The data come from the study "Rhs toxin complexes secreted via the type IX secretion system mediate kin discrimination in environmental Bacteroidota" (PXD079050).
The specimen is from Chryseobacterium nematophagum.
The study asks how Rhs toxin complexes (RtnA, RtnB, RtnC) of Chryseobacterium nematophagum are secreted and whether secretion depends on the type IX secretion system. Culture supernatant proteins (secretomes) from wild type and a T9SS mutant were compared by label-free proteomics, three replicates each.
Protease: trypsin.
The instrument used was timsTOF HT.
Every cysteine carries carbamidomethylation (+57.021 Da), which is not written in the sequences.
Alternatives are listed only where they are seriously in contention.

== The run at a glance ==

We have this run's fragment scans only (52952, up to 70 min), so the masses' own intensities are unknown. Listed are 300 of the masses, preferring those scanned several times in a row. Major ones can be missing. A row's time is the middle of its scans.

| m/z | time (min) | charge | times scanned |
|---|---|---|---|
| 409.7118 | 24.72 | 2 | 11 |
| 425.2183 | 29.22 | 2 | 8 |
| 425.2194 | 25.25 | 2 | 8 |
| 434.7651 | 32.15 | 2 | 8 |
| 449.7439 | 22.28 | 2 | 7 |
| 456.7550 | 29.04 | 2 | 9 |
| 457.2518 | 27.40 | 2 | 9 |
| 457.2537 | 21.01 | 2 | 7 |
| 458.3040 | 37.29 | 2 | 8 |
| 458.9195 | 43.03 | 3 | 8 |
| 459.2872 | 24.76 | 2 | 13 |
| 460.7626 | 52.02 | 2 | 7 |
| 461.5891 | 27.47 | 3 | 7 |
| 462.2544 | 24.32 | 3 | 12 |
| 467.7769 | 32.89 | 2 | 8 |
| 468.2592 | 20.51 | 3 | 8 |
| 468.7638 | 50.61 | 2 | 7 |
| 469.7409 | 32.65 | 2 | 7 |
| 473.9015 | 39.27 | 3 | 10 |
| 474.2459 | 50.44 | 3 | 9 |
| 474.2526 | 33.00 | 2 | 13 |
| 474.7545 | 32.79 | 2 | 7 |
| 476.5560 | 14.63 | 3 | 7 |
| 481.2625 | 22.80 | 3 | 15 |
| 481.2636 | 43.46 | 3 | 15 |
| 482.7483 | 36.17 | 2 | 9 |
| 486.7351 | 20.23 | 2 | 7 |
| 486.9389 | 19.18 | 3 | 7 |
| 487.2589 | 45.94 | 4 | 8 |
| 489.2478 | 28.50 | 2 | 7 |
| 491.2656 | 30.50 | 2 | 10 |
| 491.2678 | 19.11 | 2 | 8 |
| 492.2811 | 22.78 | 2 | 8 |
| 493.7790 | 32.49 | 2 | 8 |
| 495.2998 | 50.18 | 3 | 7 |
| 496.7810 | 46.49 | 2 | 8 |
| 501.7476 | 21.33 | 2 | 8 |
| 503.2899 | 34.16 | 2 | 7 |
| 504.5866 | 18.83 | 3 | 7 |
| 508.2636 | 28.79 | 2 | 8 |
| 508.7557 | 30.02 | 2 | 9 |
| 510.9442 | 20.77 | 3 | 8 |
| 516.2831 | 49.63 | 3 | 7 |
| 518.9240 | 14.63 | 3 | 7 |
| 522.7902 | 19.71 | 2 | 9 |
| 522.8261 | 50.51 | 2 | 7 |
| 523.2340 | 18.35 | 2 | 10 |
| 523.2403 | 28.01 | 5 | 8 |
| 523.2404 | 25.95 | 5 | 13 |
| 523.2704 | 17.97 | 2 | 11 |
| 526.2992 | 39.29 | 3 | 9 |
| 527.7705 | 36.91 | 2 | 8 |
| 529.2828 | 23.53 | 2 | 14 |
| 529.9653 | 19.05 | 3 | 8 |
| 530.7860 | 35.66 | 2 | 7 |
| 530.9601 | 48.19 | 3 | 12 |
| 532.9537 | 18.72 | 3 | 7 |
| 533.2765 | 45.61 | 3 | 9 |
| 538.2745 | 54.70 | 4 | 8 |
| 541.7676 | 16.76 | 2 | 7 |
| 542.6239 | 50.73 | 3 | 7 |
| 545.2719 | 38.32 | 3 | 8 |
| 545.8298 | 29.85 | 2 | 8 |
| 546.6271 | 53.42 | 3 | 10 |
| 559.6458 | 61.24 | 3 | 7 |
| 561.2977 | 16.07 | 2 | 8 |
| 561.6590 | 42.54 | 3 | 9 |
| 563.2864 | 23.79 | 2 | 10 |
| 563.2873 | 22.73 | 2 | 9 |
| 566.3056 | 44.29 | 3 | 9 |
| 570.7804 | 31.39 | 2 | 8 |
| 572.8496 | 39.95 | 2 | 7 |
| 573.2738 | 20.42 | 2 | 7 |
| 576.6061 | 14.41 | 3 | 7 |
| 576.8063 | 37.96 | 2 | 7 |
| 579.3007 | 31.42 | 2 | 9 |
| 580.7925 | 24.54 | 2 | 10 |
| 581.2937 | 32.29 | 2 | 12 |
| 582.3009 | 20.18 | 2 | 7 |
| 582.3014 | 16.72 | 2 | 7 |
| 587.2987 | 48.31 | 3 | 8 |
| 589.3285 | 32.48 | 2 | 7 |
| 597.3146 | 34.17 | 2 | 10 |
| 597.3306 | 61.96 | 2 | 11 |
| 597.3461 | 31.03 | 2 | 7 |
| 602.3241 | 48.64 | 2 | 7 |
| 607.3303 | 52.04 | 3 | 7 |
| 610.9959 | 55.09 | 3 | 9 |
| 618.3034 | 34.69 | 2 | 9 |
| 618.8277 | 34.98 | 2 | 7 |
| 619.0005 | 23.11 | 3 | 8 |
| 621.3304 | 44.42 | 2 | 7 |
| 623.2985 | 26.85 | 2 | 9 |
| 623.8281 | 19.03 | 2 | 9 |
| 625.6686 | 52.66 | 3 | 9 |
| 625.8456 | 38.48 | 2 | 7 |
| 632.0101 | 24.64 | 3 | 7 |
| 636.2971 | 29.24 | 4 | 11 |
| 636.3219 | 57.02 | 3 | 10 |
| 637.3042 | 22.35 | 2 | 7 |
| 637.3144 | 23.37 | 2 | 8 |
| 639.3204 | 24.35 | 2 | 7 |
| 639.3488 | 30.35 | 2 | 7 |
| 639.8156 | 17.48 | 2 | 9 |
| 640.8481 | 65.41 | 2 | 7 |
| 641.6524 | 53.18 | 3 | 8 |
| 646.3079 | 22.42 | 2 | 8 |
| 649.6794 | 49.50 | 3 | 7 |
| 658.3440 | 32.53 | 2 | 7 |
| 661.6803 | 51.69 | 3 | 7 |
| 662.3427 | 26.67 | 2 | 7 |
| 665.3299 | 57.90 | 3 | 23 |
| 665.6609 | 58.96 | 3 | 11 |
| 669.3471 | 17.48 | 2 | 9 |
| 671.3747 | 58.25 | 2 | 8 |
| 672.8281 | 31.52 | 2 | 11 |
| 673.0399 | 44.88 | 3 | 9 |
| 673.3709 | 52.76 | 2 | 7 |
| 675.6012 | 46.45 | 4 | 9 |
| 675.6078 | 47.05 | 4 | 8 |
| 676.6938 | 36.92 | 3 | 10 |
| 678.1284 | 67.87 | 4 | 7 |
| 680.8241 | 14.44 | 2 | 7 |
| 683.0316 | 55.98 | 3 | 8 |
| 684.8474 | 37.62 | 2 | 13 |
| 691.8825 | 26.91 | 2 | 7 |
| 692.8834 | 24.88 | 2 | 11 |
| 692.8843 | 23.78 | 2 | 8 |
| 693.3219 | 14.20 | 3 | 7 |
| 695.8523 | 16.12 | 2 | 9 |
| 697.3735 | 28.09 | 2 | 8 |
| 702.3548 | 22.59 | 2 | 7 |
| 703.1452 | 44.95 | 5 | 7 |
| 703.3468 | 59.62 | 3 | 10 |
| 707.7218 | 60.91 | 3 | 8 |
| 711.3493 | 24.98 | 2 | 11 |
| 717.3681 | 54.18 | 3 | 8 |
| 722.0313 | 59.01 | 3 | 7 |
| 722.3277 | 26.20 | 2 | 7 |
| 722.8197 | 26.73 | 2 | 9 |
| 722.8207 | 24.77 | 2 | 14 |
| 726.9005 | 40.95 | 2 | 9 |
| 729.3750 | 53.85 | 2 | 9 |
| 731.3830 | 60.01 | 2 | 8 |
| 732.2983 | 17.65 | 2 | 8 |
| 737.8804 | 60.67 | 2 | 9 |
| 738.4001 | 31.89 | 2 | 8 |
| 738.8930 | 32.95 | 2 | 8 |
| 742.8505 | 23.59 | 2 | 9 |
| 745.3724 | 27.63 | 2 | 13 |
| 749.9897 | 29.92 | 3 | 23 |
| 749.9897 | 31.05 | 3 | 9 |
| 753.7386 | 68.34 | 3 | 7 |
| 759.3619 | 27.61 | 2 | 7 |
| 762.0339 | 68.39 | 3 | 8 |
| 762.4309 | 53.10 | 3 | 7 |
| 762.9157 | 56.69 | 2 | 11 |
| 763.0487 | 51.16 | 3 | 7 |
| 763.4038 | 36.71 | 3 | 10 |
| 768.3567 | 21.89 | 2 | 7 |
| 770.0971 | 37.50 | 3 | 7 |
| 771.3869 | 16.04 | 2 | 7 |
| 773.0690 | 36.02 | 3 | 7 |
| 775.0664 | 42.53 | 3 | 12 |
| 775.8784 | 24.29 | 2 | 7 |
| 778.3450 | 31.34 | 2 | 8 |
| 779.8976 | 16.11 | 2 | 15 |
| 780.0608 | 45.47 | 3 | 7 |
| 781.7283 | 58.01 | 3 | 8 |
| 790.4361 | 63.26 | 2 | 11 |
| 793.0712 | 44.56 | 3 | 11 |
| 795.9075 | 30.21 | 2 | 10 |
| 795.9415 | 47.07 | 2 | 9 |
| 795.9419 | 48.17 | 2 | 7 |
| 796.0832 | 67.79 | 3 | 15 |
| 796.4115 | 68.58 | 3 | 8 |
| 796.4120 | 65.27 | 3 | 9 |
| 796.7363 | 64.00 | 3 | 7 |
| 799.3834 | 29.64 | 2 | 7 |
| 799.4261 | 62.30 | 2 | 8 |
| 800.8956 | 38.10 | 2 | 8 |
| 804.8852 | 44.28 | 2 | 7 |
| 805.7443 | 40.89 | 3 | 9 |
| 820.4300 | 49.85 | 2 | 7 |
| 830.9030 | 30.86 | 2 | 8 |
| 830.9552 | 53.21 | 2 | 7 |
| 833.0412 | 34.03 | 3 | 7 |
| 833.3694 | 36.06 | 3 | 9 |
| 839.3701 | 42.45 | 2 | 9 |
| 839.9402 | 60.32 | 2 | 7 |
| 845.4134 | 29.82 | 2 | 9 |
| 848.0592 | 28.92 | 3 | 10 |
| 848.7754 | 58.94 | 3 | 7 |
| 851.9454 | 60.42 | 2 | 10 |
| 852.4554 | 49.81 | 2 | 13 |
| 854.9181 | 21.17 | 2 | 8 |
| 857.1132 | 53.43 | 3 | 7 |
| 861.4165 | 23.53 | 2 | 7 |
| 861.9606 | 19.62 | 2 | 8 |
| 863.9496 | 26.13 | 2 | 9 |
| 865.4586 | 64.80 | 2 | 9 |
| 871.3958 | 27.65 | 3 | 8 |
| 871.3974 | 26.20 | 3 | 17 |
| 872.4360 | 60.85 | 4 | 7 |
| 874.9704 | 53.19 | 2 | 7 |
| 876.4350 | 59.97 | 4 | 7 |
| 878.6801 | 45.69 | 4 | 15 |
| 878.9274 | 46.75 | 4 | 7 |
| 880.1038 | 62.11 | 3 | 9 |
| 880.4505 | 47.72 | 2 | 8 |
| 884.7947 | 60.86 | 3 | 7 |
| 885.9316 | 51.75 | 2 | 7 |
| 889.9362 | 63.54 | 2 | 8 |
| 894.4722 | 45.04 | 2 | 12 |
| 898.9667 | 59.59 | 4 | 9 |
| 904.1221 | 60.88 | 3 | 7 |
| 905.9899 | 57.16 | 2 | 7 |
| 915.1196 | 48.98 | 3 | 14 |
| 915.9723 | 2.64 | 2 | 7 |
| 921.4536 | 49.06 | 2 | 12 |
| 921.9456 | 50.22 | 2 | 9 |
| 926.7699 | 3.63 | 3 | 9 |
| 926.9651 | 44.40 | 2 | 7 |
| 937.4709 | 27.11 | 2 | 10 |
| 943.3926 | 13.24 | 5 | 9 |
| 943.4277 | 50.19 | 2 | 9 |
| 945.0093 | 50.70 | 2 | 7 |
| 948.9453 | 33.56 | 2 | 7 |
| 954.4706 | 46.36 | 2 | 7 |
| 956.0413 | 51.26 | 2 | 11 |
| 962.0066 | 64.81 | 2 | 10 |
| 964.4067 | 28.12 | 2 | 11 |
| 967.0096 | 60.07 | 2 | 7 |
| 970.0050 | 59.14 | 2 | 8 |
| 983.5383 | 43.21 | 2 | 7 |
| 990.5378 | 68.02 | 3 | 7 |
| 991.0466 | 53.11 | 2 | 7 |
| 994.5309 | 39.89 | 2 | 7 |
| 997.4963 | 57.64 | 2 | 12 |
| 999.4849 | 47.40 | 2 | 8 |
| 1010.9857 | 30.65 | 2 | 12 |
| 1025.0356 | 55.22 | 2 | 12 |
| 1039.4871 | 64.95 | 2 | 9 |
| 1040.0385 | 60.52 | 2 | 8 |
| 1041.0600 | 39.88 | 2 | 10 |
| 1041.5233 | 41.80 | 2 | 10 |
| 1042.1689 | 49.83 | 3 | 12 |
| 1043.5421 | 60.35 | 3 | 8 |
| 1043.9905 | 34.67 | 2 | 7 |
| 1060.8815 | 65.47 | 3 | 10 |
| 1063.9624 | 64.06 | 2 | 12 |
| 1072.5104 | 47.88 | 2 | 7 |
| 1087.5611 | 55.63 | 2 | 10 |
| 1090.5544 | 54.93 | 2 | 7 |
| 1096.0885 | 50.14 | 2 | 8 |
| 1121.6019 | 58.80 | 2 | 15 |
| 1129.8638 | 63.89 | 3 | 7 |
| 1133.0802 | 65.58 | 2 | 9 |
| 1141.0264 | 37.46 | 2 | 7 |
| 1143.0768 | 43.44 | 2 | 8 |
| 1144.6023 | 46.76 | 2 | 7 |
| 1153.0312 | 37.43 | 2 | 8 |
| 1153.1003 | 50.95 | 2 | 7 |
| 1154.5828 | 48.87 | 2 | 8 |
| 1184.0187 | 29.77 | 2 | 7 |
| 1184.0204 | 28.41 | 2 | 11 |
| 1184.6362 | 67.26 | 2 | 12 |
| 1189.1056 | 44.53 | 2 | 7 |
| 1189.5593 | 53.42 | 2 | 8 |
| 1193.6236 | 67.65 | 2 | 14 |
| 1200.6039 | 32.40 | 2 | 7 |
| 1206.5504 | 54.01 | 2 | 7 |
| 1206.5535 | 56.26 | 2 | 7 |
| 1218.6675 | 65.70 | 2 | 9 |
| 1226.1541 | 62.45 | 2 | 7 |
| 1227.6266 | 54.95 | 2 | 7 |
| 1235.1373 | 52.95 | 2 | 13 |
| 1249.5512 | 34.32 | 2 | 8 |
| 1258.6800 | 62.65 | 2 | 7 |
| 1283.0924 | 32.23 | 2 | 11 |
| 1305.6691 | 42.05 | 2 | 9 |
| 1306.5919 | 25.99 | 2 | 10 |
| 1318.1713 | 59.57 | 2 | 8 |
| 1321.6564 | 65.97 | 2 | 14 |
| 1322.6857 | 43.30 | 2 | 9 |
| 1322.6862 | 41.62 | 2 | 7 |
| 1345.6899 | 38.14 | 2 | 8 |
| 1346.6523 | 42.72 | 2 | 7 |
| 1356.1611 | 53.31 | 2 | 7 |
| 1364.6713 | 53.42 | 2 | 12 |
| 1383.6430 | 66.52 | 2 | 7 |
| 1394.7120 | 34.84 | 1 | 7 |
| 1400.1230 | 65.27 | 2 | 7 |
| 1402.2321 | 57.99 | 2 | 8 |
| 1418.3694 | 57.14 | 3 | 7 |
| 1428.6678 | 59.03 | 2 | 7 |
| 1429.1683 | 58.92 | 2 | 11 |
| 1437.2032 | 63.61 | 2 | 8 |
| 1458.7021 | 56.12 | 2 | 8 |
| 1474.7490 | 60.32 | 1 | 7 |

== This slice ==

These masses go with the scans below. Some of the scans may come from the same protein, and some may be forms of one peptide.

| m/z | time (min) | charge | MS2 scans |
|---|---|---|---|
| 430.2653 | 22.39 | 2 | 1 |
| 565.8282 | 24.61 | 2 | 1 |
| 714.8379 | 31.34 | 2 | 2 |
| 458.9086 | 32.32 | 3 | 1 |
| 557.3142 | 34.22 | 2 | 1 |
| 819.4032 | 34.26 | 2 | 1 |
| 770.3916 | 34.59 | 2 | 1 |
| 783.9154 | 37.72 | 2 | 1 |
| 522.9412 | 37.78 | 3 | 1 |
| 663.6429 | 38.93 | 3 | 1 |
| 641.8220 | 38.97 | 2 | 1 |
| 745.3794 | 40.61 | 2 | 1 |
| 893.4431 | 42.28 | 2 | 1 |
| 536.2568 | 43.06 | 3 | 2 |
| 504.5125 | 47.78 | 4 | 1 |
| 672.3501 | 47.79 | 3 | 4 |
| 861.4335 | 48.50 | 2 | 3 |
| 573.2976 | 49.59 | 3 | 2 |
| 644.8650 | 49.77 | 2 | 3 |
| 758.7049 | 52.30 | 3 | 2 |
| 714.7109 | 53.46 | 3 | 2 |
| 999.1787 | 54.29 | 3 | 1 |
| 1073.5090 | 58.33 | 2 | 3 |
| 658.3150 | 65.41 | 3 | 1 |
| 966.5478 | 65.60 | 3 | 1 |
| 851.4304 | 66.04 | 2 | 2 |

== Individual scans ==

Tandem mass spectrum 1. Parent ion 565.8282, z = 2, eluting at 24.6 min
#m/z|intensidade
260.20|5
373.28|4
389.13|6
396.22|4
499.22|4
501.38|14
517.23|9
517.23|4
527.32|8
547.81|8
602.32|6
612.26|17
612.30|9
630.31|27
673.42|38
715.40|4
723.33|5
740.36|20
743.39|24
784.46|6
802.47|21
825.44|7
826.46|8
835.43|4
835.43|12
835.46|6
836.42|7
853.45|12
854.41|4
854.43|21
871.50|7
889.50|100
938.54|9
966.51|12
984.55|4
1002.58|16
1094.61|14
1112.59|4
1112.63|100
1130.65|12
Interpretation: QLSEGDKILK (0.99)
Assigned peaks: 260.20 -> y2, 373.28 -> y3, 389.13 -> int(SEGD), 501.38 -> y4, 612.26 -> b6-H2O, 673.42 -> y6, 740.36 -> b7-H2O, 784.46 -> y7-H2O, 802.47 -> y7, 853.45 -> b8-H2O, 854.43 -> b8-NH3, 871.50 -> y8-H2O, 889.50 -> y8, 1002.58 -> y9, 1130.65 -> precursor

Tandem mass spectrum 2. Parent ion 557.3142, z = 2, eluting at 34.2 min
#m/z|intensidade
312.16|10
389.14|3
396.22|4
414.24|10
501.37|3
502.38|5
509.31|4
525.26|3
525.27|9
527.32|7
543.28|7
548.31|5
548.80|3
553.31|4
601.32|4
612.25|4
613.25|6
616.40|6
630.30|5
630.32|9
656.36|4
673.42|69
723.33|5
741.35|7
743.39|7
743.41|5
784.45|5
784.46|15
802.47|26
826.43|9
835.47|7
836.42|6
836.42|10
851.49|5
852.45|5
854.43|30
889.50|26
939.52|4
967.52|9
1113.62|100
Against scan 1, this peptide measures about 17.03 Da lighter. The peaks in common include scan 1's y4, y6, y7 and y8.
Interpretation: (-17.03)-QLSEGDKILK (0.99)
Assigned peaks: 312.16 -> b3, 414.24 -> int(GDKI), 501.37 -> y4, 548.31 -> precursor-H2O++, 548.80 -> precursor-NH3++, 613.25 -> b6, 616.40 -> y5, 673.42 -> y6, 723.33 -> b7-H2O, 741.35 -> b7, 784.46 -> y7-H2O, 802.47 -> y7, 826.43 -> a8, 836.42 -> b8-H2O, 854.43 -> b8, 889.50 -> y8, 939.52 -> a9, 967.52 -> b9, 1113.62 -> precursor

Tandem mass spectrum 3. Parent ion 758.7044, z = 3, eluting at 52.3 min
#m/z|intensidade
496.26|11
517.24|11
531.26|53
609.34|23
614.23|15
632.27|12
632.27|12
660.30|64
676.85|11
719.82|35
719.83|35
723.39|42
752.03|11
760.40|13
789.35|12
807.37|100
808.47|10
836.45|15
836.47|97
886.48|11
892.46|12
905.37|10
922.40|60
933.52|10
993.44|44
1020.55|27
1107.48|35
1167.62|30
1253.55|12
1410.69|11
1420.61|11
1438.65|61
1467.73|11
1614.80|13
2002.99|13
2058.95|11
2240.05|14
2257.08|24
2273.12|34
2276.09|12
Interpretation: KYGFINLPSFNADFENANGR (0.99)
Assigned peaks: 496.26 -> b4, 517.24 -> int(PSFNA), 531.26 -> y5, 609.34 -> b5, 632.27 -> int(PSFNAD), 660.30 -> y6, 676.85 -> b12++, 719.82 -> y13++, 723.39 -> b6, 807.37 -> y7, 808.47 -> a7, 836.47 -> b7, 905.37 -> y8-NH3, 922.40 -> y8, 933.52 -> b8, 993.44 -> y9, 1020.55 -> b9, 1107.48 -> y10, 1167.62 -> b10, 1420.61 -> y13-H2O, 1438.65 -> y13, 1467.73 -> b13, 1614.80 -> b14

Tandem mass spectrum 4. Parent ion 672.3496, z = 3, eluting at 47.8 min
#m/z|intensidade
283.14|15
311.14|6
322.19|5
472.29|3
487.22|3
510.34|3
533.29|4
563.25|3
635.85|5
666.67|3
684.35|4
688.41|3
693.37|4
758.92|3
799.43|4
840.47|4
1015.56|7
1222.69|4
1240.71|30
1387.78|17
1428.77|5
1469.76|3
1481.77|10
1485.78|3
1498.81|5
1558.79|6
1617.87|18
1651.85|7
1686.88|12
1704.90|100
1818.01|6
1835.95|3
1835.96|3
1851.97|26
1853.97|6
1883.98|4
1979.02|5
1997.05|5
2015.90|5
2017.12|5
Interpretation: YFSTEFPKGDFSVLLHK (0.99)
Assigned peaks: 283.14 -> a2, 311.14 -> b2, 510.34 -> y4, 666.67 -> precursor-NH3+++, 758.92 -> y13++, 1015.56 -> y9, 1222.69 -> y11-H2O, 1240.71 -> y11, 1387.78 -> y12, 1498.81 -> y13-H2O, 1617.87 -> y14, 1686.88 -> y15-H2O, 1704.90 -> y15, 1851.97 -> y16

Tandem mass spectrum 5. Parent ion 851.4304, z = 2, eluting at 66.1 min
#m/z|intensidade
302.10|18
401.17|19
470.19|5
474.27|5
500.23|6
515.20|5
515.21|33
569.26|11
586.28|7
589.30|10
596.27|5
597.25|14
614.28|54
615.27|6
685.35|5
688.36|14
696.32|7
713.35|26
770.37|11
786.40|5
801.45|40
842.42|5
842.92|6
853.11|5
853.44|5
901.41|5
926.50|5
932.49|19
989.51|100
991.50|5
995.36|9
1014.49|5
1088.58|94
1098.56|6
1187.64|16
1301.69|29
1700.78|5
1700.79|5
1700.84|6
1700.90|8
Interpretation: DDAVNVVGMLVDEAVR (0.99)
Assigned peaks: 302.10 -> b3, 401.17 -> b4, 474.27 -> y4, 515.21 -> b5, 586.28 -> a6, 589.30 -> y5, 596.27 -> b6-H2O, 597.25 -> b6-NH3, 614.28 -> b6, 685.35 -> a7, 688.36 -> y6, 696.32 -> b7-NH3, 713.35 -> b7, 770.37 -> b8, 801.45 -> y7, 842.42 -> precursor-H2O++, 842.92 -> precursor-NH3++, 901.41 -> b9, 932.49 -> y8, 989.51 -> y9, 1014.49 -> b10, 1088.58 -> y10, 1187.64 -> y11, 1301.69 -> y12

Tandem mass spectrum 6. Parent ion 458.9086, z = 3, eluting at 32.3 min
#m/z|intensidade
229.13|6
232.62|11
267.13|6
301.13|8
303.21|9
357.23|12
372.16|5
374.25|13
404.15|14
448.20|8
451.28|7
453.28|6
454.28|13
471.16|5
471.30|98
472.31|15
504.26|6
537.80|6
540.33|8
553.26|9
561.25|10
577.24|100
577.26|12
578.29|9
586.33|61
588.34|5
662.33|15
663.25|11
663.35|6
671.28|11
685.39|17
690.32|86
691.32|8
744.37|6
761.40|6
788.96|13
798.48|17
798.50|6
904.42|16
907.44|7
Interpretation: HYFELVDPAKR (0.99)
Assigned peaks: 301.13 -> b2, 303.21 -> y2, 357.23 -> y3-NH3, 374.25 -> y3, 448.20 -> b3, 454.28 -> y4-NH3, 471.30 -> y4, 537.80 -> y9++, 553.26 -> int(YFEL), 577.24 -> b4, 586.33 -> y5, 662.33 -> a5, 685.39 -> y6, 690.32 -> b5, 798.48 -> y7, 904.42 -> b7

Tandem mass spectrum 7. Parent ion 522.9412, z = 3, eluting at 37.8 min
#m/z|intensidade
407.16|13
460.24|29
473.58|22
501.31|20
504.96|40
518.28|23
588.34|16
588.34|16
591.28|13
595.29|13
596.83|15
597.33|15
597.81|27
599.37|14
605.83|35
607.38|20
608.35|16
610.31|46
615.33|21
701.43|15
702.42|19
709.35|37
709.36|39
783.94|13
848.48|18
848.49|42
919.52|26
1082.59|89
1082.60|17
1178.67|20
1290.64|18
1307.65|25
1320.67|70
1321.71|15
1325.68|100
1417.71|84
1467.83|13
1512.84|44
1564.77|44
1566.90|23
Interpretation: GAIDQYAFLKPSEK (0.99)
Assigned peaks: 407.16 -> int(DQY), 460.24 -> y4, 588.34 -> y5, 596.83 -> y10-H2O++, 597.33 -> y10-NH3++, 605.83 -> y10++, 701.43 -> y6, 848.49 -> y7, 919.52 -> y8, 1082.59 -> y9, 1307.65 -> y11-H2O, 1325.68 -> y11

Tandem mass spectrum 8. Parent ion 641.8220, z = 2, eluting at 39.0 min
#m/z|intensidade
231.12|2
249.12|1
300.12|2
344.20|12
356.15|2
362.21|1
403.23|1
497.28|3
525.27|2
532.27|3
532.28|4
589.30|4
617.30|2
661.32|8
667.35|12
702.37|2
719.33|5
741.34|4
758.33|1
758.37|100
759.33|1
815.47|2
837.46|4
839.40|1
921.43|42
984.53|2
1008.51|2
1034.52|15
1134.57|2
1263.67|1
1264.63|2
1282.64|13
Interpretation: FTIYPEEVER (0.99)
Assigned peaks: 231.12 -> b2-H2O, 249.12 -> b2, 344.20 -> b3-H2O, 356.15 -> int(PEE), 362.21 -> b3, 403.23 -> y3, 497.28 -> a4, 525.27 -> b4, 532.27 -> y4, 661.32 -> y5, 741.34 -> y6-NH3, 758.37 -> y6, 921.43 -> y7, 1034.52 -> y8

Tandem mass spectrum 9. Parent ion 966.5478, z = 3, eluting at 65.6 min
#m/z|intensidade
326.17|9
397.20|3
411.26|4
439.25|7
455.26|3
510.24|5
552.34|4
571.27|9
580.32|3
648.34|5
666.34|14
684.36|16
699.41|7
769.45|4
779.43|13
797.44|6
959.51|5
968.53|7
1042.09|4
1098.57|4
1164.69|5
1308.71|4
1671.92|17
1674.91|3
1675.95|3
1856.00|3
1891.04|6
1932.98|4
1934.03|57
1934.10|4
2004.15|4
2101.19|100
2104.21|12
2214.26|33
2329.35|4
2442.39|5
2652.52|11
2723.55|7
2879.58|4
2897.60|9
Interpretation: SSAPIDIIPLNTPNLFVVAVHPQVEVK (0.90)
Assigned peaks: 326.17 -> int(PID), 439.25 -> int(PIDI), 552.34 -> int(PIDII), 571.27 -> b6, 666.34 -> b7-H2O, 684.36 -> b7, 699.41 -> y6, 769.45 -> a8, 779.43 -> b8-H2O, 797.44 -> b8, 1042.09 -> y19-H2O++, 1675.95 -> y15, 1891.04 -> y17, 2004.15 -> y18, 2101.19 -> y19, 2214.26 -> y20, 2442.39 -> y22, 2652.52 -> y24, 2723.55 -> y25

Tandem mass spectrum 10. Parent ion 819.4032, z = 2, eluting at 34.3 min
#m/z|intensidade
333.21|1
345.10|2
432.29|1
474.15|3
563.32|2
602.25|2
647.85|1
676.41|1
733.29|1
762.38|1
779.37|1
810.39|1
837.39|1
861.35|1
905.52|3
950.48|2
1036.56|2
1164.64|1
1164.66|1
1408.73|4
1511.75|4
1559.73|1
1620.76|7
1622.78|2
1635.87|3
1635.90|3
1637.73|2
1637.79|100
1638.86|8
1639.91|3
Interpretation: NDDEKMQTIMVSVK (0.99)
Assigned peaks: 345.10 -> b3, 432.29 -> y4, 474.15 -> b4, 563.32 -> y5, 602.25 -> b5, 676.41 -> y6, 733.29 -> b6, 762.38 -> y13++, 810.39 -> precursor-H2O++, 861.35 -> b7, 905.52 -> y8, 1036.56 -> y9, 1164.66 -> y10, 1408.73 -> y12, 1637.79 -> precursor

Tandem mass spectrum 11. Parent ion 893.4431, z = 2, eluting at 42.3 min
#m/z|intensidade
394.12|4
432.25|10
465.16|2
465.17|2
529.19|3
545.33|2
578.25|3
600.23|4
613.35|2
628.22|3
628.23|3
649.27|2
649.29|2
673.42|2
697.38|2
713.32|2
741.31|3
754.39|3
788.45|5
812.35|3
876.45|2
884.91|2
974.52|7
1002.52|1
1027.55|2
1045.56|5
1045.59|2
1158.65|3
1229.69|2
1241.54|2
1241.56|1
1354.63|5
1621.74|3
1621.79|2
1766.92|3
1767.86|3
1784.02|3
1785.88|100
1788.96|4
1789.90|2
Interpretation: YDDYALAWDKIPSTK (0.99)
Assigned peaks: 394.12 -> b3, 432.25 -> y4, 545.33 -> y5, 600.23 -> a5, 628.22 -> b5, 673.42 -> y6, 741.31 -> b6, 754.39 -> y13++, 788.45 -> y7, 812.35 -> b7, 974.52 -> y8, 1027.55 -> y9-H2O, 1045.56 -> y9, 1158.65 -> y10, 1229.69 -> y11, 1241.54 -> b10, 1354.63 -> b11, 1621.74 -> b14-H2O, 1785.88 -> precursor

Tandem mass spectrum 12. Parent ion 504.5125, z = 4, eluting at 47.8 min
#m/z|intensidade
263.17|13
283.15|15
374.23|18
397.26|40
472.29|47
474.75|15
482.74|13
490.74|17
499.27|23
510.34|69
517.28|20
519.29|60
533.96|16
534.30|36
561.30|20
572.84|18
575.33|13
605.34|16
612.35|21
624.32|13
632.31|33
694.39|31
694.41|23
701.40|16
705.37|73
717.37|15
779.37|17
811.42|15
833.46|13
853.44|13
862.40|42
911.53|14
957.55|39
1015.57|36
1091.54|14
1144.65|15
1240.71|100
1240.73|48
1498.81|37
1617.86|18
Same neutral mass as scan 4, at another charge and at about the same time. Recurring here: that scan's y4, y9, y11 and y14.
Interpretation: YFSTEFPKGDFSVLLHK (0.90)
Assigned peaks: 283.15 -> a2, 397.26 -> y3, 499.27 -> y9-H2O++, 510.34 -> y4, 612.35 -> y11-NH3++, 632.31 -> int(PKGDFS), 694.39 -> y12++, 1015.57 -> y9, 1240.71 -> y11, 1498.81 -> y13-H2O, 1617.86 -> y14

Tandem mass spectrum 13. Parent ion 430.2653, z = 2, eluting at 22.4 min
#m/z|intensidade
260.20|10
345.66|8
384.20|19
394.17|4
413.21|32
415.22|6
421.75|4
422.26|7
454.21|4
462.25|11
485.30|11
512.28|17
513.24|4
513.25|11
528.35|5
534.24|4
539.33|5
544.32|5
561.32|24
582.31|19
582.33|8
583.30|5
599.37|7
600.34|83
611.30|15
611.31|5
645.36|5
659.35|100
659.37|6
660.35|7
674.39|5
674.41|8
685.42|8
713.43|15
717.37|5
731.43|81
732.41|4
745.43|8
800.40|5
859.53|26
Interpretation: KGIVSDIK (0.99)
Assigned peaks: 260.20 -> y2, 415.22 -> int(IVSD), 421.75 -> precursor-NH3++, 462.25 -> y4, 485.30 -> b5, 561.32 -> y5, 582.33 -> b6-H2O, 600.34 -> b6, 674.41 -> y6, 685.42 -> a7, 713.43 -> b7, 731.43 -> y7, 859.53 -> precursor

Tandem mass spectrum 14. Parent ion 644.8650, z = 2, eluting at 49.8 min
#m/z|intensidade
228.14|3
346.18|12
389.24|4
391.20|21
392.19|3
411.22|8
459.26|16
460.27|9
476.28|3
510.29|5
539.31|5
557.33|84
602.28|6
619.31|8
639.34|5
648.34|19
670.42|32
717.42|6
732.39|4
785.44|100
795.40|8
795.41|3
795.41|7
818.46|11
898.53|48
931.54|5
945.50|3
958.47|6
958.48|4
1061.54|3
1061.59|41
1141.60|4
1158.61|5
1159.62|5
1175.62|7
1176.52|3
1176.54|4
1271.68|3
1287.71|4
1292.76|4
Interpretation: LNYLDIPALEK (0.99)
Assigned peaks: 228.14 -> b2, 389.24 -> y3, 391.20 -> b3, 392.19 -> int(YLD), 411.22 -> int(PALE), 460.27 -> y4, 557.33 -> y5, 602.28 -> b5-NH3, 619.31 -> b5, 670.42 -> y6, 732.39 -> b6, 785.44 -> y7, 898.53 -> y8, 1061.59 -> y9, 1158.61 -> y10-NH3, 1159.62 -> y10-NH3 isotope, 1175.62 -> y10
Probable second peptide in the scan: ISMYFPEFAGK (2+), giving 648.34 -> y6, 795.41 -> y7, 958.47 -> y8, 1176.54 -> y10

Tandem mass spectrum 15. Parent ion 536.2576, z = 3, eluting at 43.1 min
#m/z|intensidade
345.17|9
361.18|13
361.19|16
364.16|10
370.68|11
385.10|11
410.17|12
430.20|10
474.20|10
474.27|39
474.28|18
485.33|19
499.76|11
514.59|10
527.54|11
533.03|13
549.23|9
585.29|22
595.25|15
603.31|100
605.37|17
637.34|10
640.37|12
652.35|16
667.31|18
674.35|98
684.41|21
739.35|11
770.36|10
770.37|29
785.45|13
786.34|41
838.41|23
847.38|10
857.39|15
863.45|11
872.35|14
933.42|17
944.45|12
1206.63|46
Interpretation: MKDFFTYAEIGER (0.90)
Assigned peaks: 361.19 -> y3, 410.17 -> int(DFF), 474.27 -> y4, 585.29 -> y5-H2O, 603.31 -> y5, 674.35 -> y6, 770.36 -> b6, 933.42 -> b7

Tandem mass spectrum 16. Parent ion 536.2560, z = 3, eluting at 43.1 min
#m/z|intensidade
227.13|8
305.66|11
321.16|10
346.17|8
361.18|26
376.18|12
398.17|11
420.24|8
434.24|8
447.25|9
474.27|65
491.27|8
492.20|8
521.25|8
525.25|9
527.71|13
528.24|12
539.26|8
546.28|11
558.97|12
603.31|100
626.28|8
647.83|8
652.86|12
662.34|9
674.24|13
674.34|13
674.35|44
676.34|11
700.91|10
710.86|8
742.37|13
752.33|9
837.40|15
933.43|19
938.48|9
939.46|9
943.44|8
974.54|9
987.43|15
The same precursor as scan 15 and at about the same time. The peaks in common include scan 15's b7, y3, y4, y5 and y6.
Interpretation: MKDFFTYAEIGER (0.90)
Assigned peaks: 361.18 -> y3, 474.27 -> y4, 603.31 -> y5, 674.35 -> y6, 837.40 -> y7, 933.43 -> b7, 987.43 -> b8-NH3

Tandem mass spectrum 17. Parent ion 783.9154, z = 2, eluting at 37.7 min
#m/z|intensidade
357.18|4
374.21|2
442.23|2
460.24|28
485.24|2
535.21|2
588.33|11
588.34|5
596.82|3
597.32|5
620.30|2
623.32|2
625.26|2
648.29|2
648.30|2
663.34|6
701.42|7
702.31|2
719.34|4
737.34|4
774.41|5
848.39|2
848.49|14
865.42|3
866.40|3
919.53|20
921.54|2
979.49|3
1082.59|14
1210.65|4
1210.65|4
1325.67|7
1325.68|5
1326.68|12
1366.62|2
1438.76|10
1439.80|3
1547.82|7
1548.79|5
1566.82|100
The same neutral mass as scan 7, at another charge and at about the same time. The peaks in common include scan 7's y4, y5, y6, y7, y8, y9 and y11.
Interpretation: GAIDQYAFLKPSEK (0.99)
Assigned peaks: 357.18 -> b4, 442.23 -> y4-H2O, 460.24 -> y4, 485.24 -> b5, 588.33 -> y5, 596.82 -> y10-H2O++, 597.32 -> y10-NH3++, 620.30 -> a6, 648.30 -> b6, 663.34 -> y11++, 701.42 -> y6, 702.31 -> b7-NH3, 719.34 -> b7, 848.39 -> b8-H2O, 848.49 -> y7, 866.40 -> b8, 919.53 -> y8, 979.49 -> b9, 1082.59 -> y9, 1210.65 -> y10, 1325.67 -> y11, 1438.76 -> y12, 1566.82 -> precursor

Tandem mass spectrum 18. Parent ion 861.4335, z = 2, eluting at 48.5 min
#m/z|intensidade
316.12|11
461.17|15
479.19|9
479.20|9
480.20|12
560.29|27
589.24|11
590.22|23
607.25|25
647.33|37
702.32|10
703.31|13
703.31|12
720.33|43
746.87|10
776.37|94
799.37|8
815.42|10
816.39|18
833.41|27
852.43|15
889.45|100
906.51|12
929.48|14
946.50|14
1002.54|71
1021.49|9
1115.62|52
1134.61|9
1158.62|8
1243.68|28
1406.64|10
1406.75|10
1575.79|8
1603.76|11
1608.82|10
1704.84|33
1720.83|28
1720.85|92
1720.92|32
Interpretation: NSNYQLLLESAQWR (0.99)
Assigned peaks: 316.12 -> b3, 479.19 -> b4, 560.29 -> y4, 589.24 -> b5-H2O, 590.22 -> b5-NH3, 607.25 -> b5, 647.33 -> y5, 702.32 -> b6-H2O, 703.31 -> b6-NH3, 720.33 -> b6, 776.37 -> y6, 815.42 -> b7-H2O, 816.39 -> b7-NH3, 833.41 -> b7, 852.43 -> precursor-H2O++, 889.45 -> y7, 929.48 -> b8-NH3, 946.50 -> b8, 1002.54 -> y8, 1115.62 -> y9, 1243.68 -> y10, 1406.75 -> y11

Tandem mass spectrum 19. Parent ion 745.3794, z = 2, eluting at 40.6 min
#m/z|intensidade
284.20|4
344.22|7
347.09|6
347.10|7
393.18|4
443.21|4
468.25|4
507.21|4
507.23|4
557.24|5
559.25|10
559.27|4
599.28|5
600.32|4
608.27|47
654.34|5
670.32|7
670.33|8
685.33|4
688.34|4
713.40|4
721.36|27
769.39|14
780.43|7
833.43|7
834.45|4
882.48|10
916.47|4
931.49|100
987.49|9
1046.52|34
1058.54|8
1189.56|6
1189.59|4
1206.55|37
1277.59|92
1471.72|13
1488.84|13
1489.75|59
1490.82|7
Interpretation: LVACDPLITNDMK (0.99)
Assigned peaks: 284.20 -> b3, 347.10 -> int(ACD), 393.18 -> y3, 507.23 -> y4, 559.25 -> b5, 608.27 -> y5, 654.34 -> int(PLITND), 721.36 -> y6, 769.39 -> b7, 882.48 -> b8, 931.49 -> y8, 1046.52 -> y9, 1206.55 -> y10, 1277.59 -> y11, 1489.75 -> precursor

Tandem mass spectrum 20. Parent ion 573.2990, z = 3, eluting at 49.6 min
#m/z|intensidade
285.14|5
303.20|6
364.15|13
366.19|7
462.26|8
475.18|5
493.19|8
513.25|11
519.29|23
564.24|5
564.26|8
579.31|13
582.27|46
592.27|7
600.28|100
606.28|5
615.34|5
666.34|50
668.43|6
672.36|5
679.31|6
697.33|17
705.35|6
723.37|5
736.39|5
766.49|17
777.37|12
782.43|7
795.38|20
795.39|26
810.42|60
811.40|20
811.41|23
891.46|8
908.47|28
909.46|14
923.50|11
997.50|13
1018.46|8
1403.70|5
Interpretation: HFVESPLLESFEVGK (0.99)
Assigned peaks: 285.14 -> b2, 303.20 -> y3, 364.15 -> int(ESF), 366.19 -> b3-H2O, 462.26 -> b8++, 513.25 -> b4, 579.31 -> y5, 582.27 -> b5-H2O, 600.28 -> b5, 666.34 -> y6, 679.31 -> b6-H2O, 697.33 -> b6, 777.37 -> y7-H2O, 795.39 -> y7, 810.42 -> b7, 891.46 -> y8-NH3, 908.47 -> y8, 923.50 -> b8

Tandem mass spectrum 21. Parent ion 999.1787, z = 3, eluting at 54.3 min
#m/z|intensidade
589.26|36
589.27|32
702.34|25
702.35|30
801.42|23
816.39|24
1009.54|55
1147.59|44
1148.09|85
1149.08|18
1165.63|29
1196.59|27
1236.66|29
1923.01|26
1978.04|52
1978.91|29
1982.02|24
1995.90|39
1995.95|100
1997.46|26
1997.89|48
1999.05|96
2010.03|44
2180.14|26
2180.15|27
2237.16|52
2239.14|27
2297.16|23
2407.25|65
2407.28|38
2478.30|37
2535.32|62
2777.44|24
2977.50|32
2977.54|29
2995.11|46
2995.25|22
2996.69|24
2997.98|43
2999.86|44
Interpretation: SMELGALGGGISGSGPSIFMLAEKEETAKK (0.90)
Assigned peaks: 589.26 -> b6, 702.35 -> b7, 816.39 -> b9, 1147.59 -> y23++, 1148.09 -> y23++ isotope, 1923.01 -> y18, 2010.03 -> y19, 2180.14 -> y21, 2237.16 -> y22, 2407.25 -> y24, 2478.30 -> y25, 2535.32 -> y26, 2777.44 -> y28

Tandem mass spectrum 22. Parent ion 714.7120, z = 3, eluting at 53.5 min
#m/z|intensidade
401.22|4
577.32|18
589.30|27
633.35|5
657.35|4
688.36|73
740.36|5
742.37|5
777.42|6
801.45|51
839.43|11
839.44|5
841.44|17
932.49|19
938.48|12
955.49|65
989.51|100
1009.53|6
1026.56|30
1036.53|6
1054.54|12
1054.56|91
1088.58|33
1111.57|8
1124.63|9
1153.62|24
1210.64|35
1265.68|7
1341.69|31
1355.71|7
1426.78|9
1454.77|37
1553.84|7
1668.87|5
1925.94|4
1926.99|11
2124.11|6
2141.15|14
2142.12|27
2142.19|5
Relative to scan 5, the neutral mass is about 440.27 Da heavier. Recurring here: scan 5's y5, y6, y7, y8, y9 and y10. Moved by the same mass: that scan's b3 to 742.37 (b7 here), b4 to 841.44 (b8 here), b5 to 955.49 (b9 here), b6 to 1054.56 (b10 here), b7 to 1153.62 (b11 here).
Interpretation: SKPKDDAVNVVGMLVDEAVR (0.99)
Assigned peaks: 401.22 -> int(VGML), 577.32 -> b11++, 589.30 -> y5, 688.36 -> y6, 742.37 -> b7, 777.42 -> b15++, 801.45 -> y7, 841.44 -> b8, 932.49 -> y8, 955.49 -> b9, 989.51 -> y9, 1026.56 -> a10, 1036.53 -> b10-H2O, 1054.56 -> b10, 1088.58 -> y10, 1153.62 -> b11, 1210.64 -> b12, 1341.69 -> b13, 1426.78 -> a14, 1454.77 -> b14, 1553.84 -> b15, 1668.87 -> b16, 1926.99 -> y18, 2142.12 -> precursor

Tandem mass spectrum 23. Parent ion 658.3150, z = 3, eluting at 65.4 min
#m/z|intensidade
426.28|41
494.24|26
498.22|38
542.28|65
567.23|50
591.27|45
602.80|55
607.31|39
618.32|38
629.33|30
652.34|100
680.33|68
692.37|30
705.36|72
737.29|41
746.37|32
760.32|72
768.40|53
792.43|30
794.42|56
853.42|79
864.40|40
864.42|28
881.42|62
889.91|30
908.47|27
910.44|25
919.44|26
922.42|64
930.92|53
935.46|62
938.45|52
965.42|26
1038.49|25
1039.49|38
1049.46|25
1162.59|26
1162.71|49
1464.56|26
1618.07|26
Interpretation: KDSYLQEAMNIISDMSK (0.90)
Assigned peaks: 567.23 -> y5, 607.31 -> b5, 680.33 -> y6, 864.40 -> b7, 935.46 -> b8, 1038.49 -> y9, 1049.46 -> b9-NH3

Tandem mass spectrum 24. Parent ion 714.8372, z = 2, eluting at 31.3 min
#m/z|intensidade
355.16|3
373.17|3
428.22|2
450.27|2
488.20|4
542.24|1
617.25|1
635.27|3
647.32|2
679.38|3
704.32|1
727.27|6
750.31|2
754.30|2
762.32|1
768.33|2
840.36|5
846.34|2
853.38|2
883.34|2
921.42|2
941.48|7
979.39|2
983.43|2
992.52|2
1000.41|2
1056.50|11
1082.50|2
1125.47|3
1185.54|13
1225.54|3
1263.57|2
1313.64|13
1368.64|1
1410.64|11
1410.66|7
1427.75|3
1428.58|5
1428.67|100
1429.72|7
Interpretation: DKEDFDTQFVGK (0.99)
Assigned peaks: 355.16 -> b3-H2O, 373.17 -> b3, 450.27 -> y4, 488.20 -> b4, 617.25 -> b5-H2O, 635.27 -> b5, 679.38 -> y6, 941.48 -> y8, 979.39 -> b8, 1056.50 -> y9, 1185.54 -> y10, 1225.54 -> b10, 1313.64 -> y11, 1428.67 -> precursor

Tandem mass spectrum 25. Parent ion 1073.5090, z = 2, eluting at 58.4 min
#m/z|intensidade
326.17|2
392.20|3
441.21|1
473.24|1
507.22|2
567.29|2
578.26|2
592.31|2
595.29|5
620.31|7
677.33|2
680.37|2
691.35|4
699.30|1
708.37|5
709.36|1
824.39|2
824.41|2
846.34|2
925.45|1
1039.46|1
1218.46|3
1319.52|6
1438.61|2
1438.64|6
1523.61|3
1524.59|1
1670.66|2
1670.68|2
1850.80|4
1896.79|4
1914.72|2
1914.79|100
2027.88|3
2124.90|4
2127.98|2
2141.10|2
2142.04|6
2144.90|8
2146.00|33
Compared with scan 3, this peptide measures about 128.09 Da lighter. The peaks in common include that scan's y13. Shifted by that mass: that scan's b6 to 595.29 (b5 here), b7 to 708.37 (b6 here).
Interpretation: YGFINLPSFNADFENANGR (0.60) / none of these (0.40)
Assigned peaks: 578.26 -> b5-NH3, 595.29 -> b5, 680.37 -> a6, 691.35 -> b6-NH3, 708.37 -> b6, 824.39 -> y15-H2O++, 1438.64 -> y13, 2146.00 -> precursor
Probable second peptide in the scan: DIPFFGFTDEQM(+15.99)EEYMK (2+), giving 326.17 -> b3, 441.21 -> y3, 473.24 -> b4, 620.31 -> b5, 677.33 -> b6, 699.30 -> y5, 846.34 -> y6, 925.45 -> b8, 1218.46 -> y9, 1319.52 -> y10, 1523.61 -> y12, 1914.79 -> y15, 2027.88 -> y16

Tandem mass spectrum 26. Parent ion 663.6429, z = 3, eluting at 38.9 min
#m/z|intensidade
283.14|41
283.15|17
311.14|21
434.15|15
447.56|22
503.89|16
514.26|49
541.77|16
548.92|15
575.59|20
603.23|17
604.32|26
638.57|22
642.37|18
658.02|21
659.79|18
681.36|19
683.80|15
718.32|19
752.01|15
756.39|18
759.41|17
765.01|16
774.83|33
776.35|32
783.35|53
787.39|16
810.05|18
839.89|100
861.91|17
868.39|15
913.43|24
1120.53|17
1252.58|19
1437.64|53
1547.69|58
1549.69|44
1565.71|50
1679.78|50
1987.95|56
Interpretation: YFLQADMDEFSKHETK (0.99)
Assigned peaks: 283.15 -> a2, 311.14 -> b2, 514.26 -> y4, 642.37 -> y5, 683.80 -> y11++, 774.83 -> y13-NH3++, 783.35 -> y13++, 839.89 -> y14++, 913.43 -> y15++, 1120.53 -> y9, 1437.64 -> y12, 1547.69 -> y13-H2O, 1565.71 -> y13

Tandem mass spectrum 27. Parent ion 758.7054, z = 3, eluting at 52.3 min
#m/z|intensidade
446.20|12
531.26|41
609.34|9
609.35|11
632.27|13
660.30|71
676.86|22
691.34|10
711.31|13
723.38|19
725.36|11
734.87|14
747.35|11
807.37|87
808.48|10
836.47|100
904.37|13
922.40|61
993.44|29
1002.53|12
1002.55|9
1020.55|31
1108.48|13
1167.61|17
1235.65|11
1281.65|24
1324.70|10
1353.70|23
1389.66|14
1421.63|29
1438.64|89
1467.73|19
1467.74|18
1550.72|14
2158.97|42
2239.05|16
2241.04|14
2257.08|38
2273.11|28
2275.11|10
The same precursor as scan 3 and at about the same time. Recurring here: that scan's b12++, b13, y5, y6, y7, y8, y9 and y13.
Interpretation: KYGFINLPSFNADFENANGR (0.99)
Assigned peaks: 446.20 -> int(PSFN), 531.26 -> y5, 609.34 -> b5, 632.27 -> int(PSFNAD), 660.30 -> y6, 676.86 -> b12++, 711.31 -> y13-NH3++, 723.38 -> b6, 725.36 -> b13-H2O++, 807.37 -> y7, 808.48 -> a7, 836.47 -> b7, 922.40 -> y8, 993.44 -> y9, 1002.55 -> b9-H2O, 1020.55 -> b9, 1167.61 -> b10, 1281.65 -> b11, 1421.63 -> y13-NH3, 1438.64 -> y13, 1467.73 -> b13

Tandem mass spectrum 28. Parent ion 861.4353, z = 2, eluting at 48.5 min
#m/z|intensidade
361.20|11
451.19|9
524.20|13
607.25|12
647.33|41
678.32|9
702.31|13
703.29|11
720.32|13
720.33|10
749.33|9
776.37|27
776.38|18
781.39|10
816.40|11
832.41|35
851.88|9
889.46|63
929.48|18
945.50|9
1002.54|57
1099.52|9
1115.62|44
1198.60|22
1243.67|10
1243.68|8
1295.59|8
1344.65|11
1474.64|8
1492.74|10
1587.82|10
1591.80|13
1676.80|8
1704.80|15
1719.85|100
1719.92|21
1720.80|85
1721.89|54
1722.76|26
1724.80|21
Same precursor as scan 18 and at about the same time. The peaks in common include scan 18's b5, b6, y5, y6, y7, y8, y9 and y10.
Interpretation: NSNYQLLLESAQWR (0.99)
Assigned peaks: 361.20 -> y2, 607.25 -> b5, 647.33 -> y5, 702.31 -> b6-H2O, 703.29 -> b6-NH3, 720.33 -> b6, 776.37 -> y6, 816.40 -> b7-NH3, 889.46 -> y7, 929.48 -> b8-NH3, 1002.54 -> y8, 1115.62 -> y9, 1243.67 -> y10, 1344.65 -> b12-NH3

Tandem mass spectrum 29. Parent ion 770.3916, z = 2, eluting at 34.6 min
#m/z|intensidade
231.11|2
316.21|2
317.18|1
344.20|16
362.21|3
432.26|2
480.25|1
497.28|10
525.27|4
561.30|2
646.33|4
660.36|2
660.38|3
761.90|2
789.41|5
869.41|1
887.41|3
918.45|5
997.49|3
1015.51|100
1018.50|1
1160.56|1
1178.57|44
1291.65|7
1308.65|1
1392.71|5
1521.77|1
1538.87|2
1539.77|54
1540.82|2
Against scan 8, this peptide measures about 257.14 Da heavier. Recurring here: that scan's b3 and b4. Moved by the same mass: that scan's y3 to 660.36 (y5 here), y4 to 789.41 (y6 here), y5 to 918.45 (y7 here), y6 to 1015.51 (y8 here), y7 to 1178.57 (y9 here).
Interpretation: FTIYPEEVEREK (0.99)
Assigned peaks: 231.11 -> b2-H2O, 344.20 -> b3-H2O, 362.21 -> b3, 432.26 -> y3, 497.28 -> a4, 525.27 -> b4, 561.30 -> y4, 646.33 -> y10++, 660.36 -> y5, 789.41 -> y6, 918.45 -> y7, 997.49 -> y8-H2O, 1015.51 -> y8, 1160.56 -> y9-H2O, 1178.57 -> y9, 1291.65 -> y10, 1392.71 -> y11, 1539.77 -> precursor

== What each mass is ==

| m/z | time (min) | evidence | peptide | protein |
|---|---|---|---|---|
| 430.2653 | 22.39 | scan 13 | KGIVSDIK | Tail-specific protease (A0A3M7LF46) |
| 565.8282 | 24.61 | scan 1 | QLSEGDKILK | Tail-specific protease (A0A3M7LF46) |
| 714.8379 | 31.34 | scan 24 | DKEDFDTQFVGK | Tail-specific protease (A0A3M7LF46) |
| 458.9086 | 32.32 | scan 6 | HYFELVDPAKR | Tail-specific protease (A0A3M7LF46) |
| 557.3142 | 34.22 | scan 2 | (-17.03)-QLSEGDKILK | Tail-specific protease (A0A3M7LF46) |
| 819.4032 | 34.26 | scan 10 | NDDEKMQTIMVSVK | Tail-specific protease (A0A3M7LF46) |
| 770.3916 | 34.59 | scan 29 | FTIYPEEVEREK | Tail-specific protease (A0A3M7LF46) |
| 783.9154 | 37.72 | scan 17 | GAIDQYAFLKPSEK | DUF4241 domain-containing protein (A0A3M7LF74) |
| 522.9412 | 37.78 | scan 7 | GAIDQYAFLKPSEK | DUF4241 domain-containing protein (A0A3M7LF74) |
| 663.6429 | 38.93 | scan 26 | YFLQADMDEFSKHETK | Tail-specific protease (A0A3M7LF46) |
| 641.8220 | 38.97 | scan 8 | FTIYPEEVER | Tail-specific protease (A0A3M7LF46) |
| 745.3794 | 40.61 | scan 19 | LVACDPLITNDMK | DUF4241 domain-containing protein (A0A3M7LF74) |
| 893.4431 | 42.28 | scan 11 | YDDYALAWDKIPSTK | Tail-specific protease (A0A3M7LF46) |
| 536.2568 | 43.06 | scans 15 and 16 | MKDFFTYAEIGER | Tail-specific protease (A0A3M7LF46) |
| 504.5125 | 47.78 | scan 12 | YFSTEFPKGDFSVLLHK | DUF4241 domain-containing protein (A0A3M7LF74) |
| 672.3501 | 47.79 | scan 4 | YFSTEFPKGDFSVLLHK | DUF4241 domain-containing protein (A0A3M7LF74) |
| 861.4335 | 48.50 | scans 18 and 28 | NSNYQLLLESAQWR | Tail-specific protease (A0A3M7LF46) |
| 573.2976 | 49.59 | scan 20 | HFVESPLLESFEVGK | DUF4241 domain-containing protein (A0A3M7LF74) |
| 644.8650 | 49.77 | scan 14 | LNYLDIPALEK | Tail-specific protease (A0A3M7LF46) |
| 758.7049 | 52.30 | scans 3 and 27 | KYGFINLPSFNADFENANGR | Tail-specific protease (A0A3M7LF46) |
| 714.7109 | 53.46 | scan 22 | SKPKDDAVNVVGMLVDEAVR | Tail-specific protease (A0A3M7LF46) |
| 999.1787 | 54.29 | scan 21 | SMELGALGGGISGSGPSIFMLAEKEETAKK | thrB |
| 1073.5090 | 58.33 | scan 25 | YGFINLPSFNADFENANGR (uncertain) | Tail-specific protease (A0A3M7LF46), if the peptide is right |
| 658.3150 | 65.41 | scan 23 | KDSYLQEAMNIISDMSK | Tail-specific protease (A0A3M7LF46) |
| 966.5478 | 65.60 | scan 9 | SSAPIDIIPLNTPNLFVVAVHPQVEVK | thrB |
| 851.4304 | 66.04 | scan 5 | DDAVNVVGMLVDEAVR | Tail-specific protease (A0A3M7LF46) |

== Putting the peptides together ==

- Scans 1, 2, 3, 5, 6, 8, 10, 11, 13, 14, 15, 16, 18, 22, 23, 24, 26, 27, 28 and 29: 16 peptides of Tail-specific protease (D1632_02190, A0A3M7LF46). These scans cover residues 28-41, 65-91, 256-267, 298-307, 310-329, 379-398, 549-584, 588-598, 607-620, 662-673 and 691-707 of its 709 residues. Scan 25 may belong here too.
- Scans 4, 7, 12, 17, 19 and 20: 4 peptides of DUF4241 domain-containing protein (D1632_06435, A0A3M7LF74). These scans cover residues 14-28, 36-65 and 158-171 of its 211 residues.
- Scans 9 and 21: 2 peptides of Homoserine kinase (thrB, A0A3M7L8M5). These scans cover residues 153-179 and 245-274 of its 306 residues.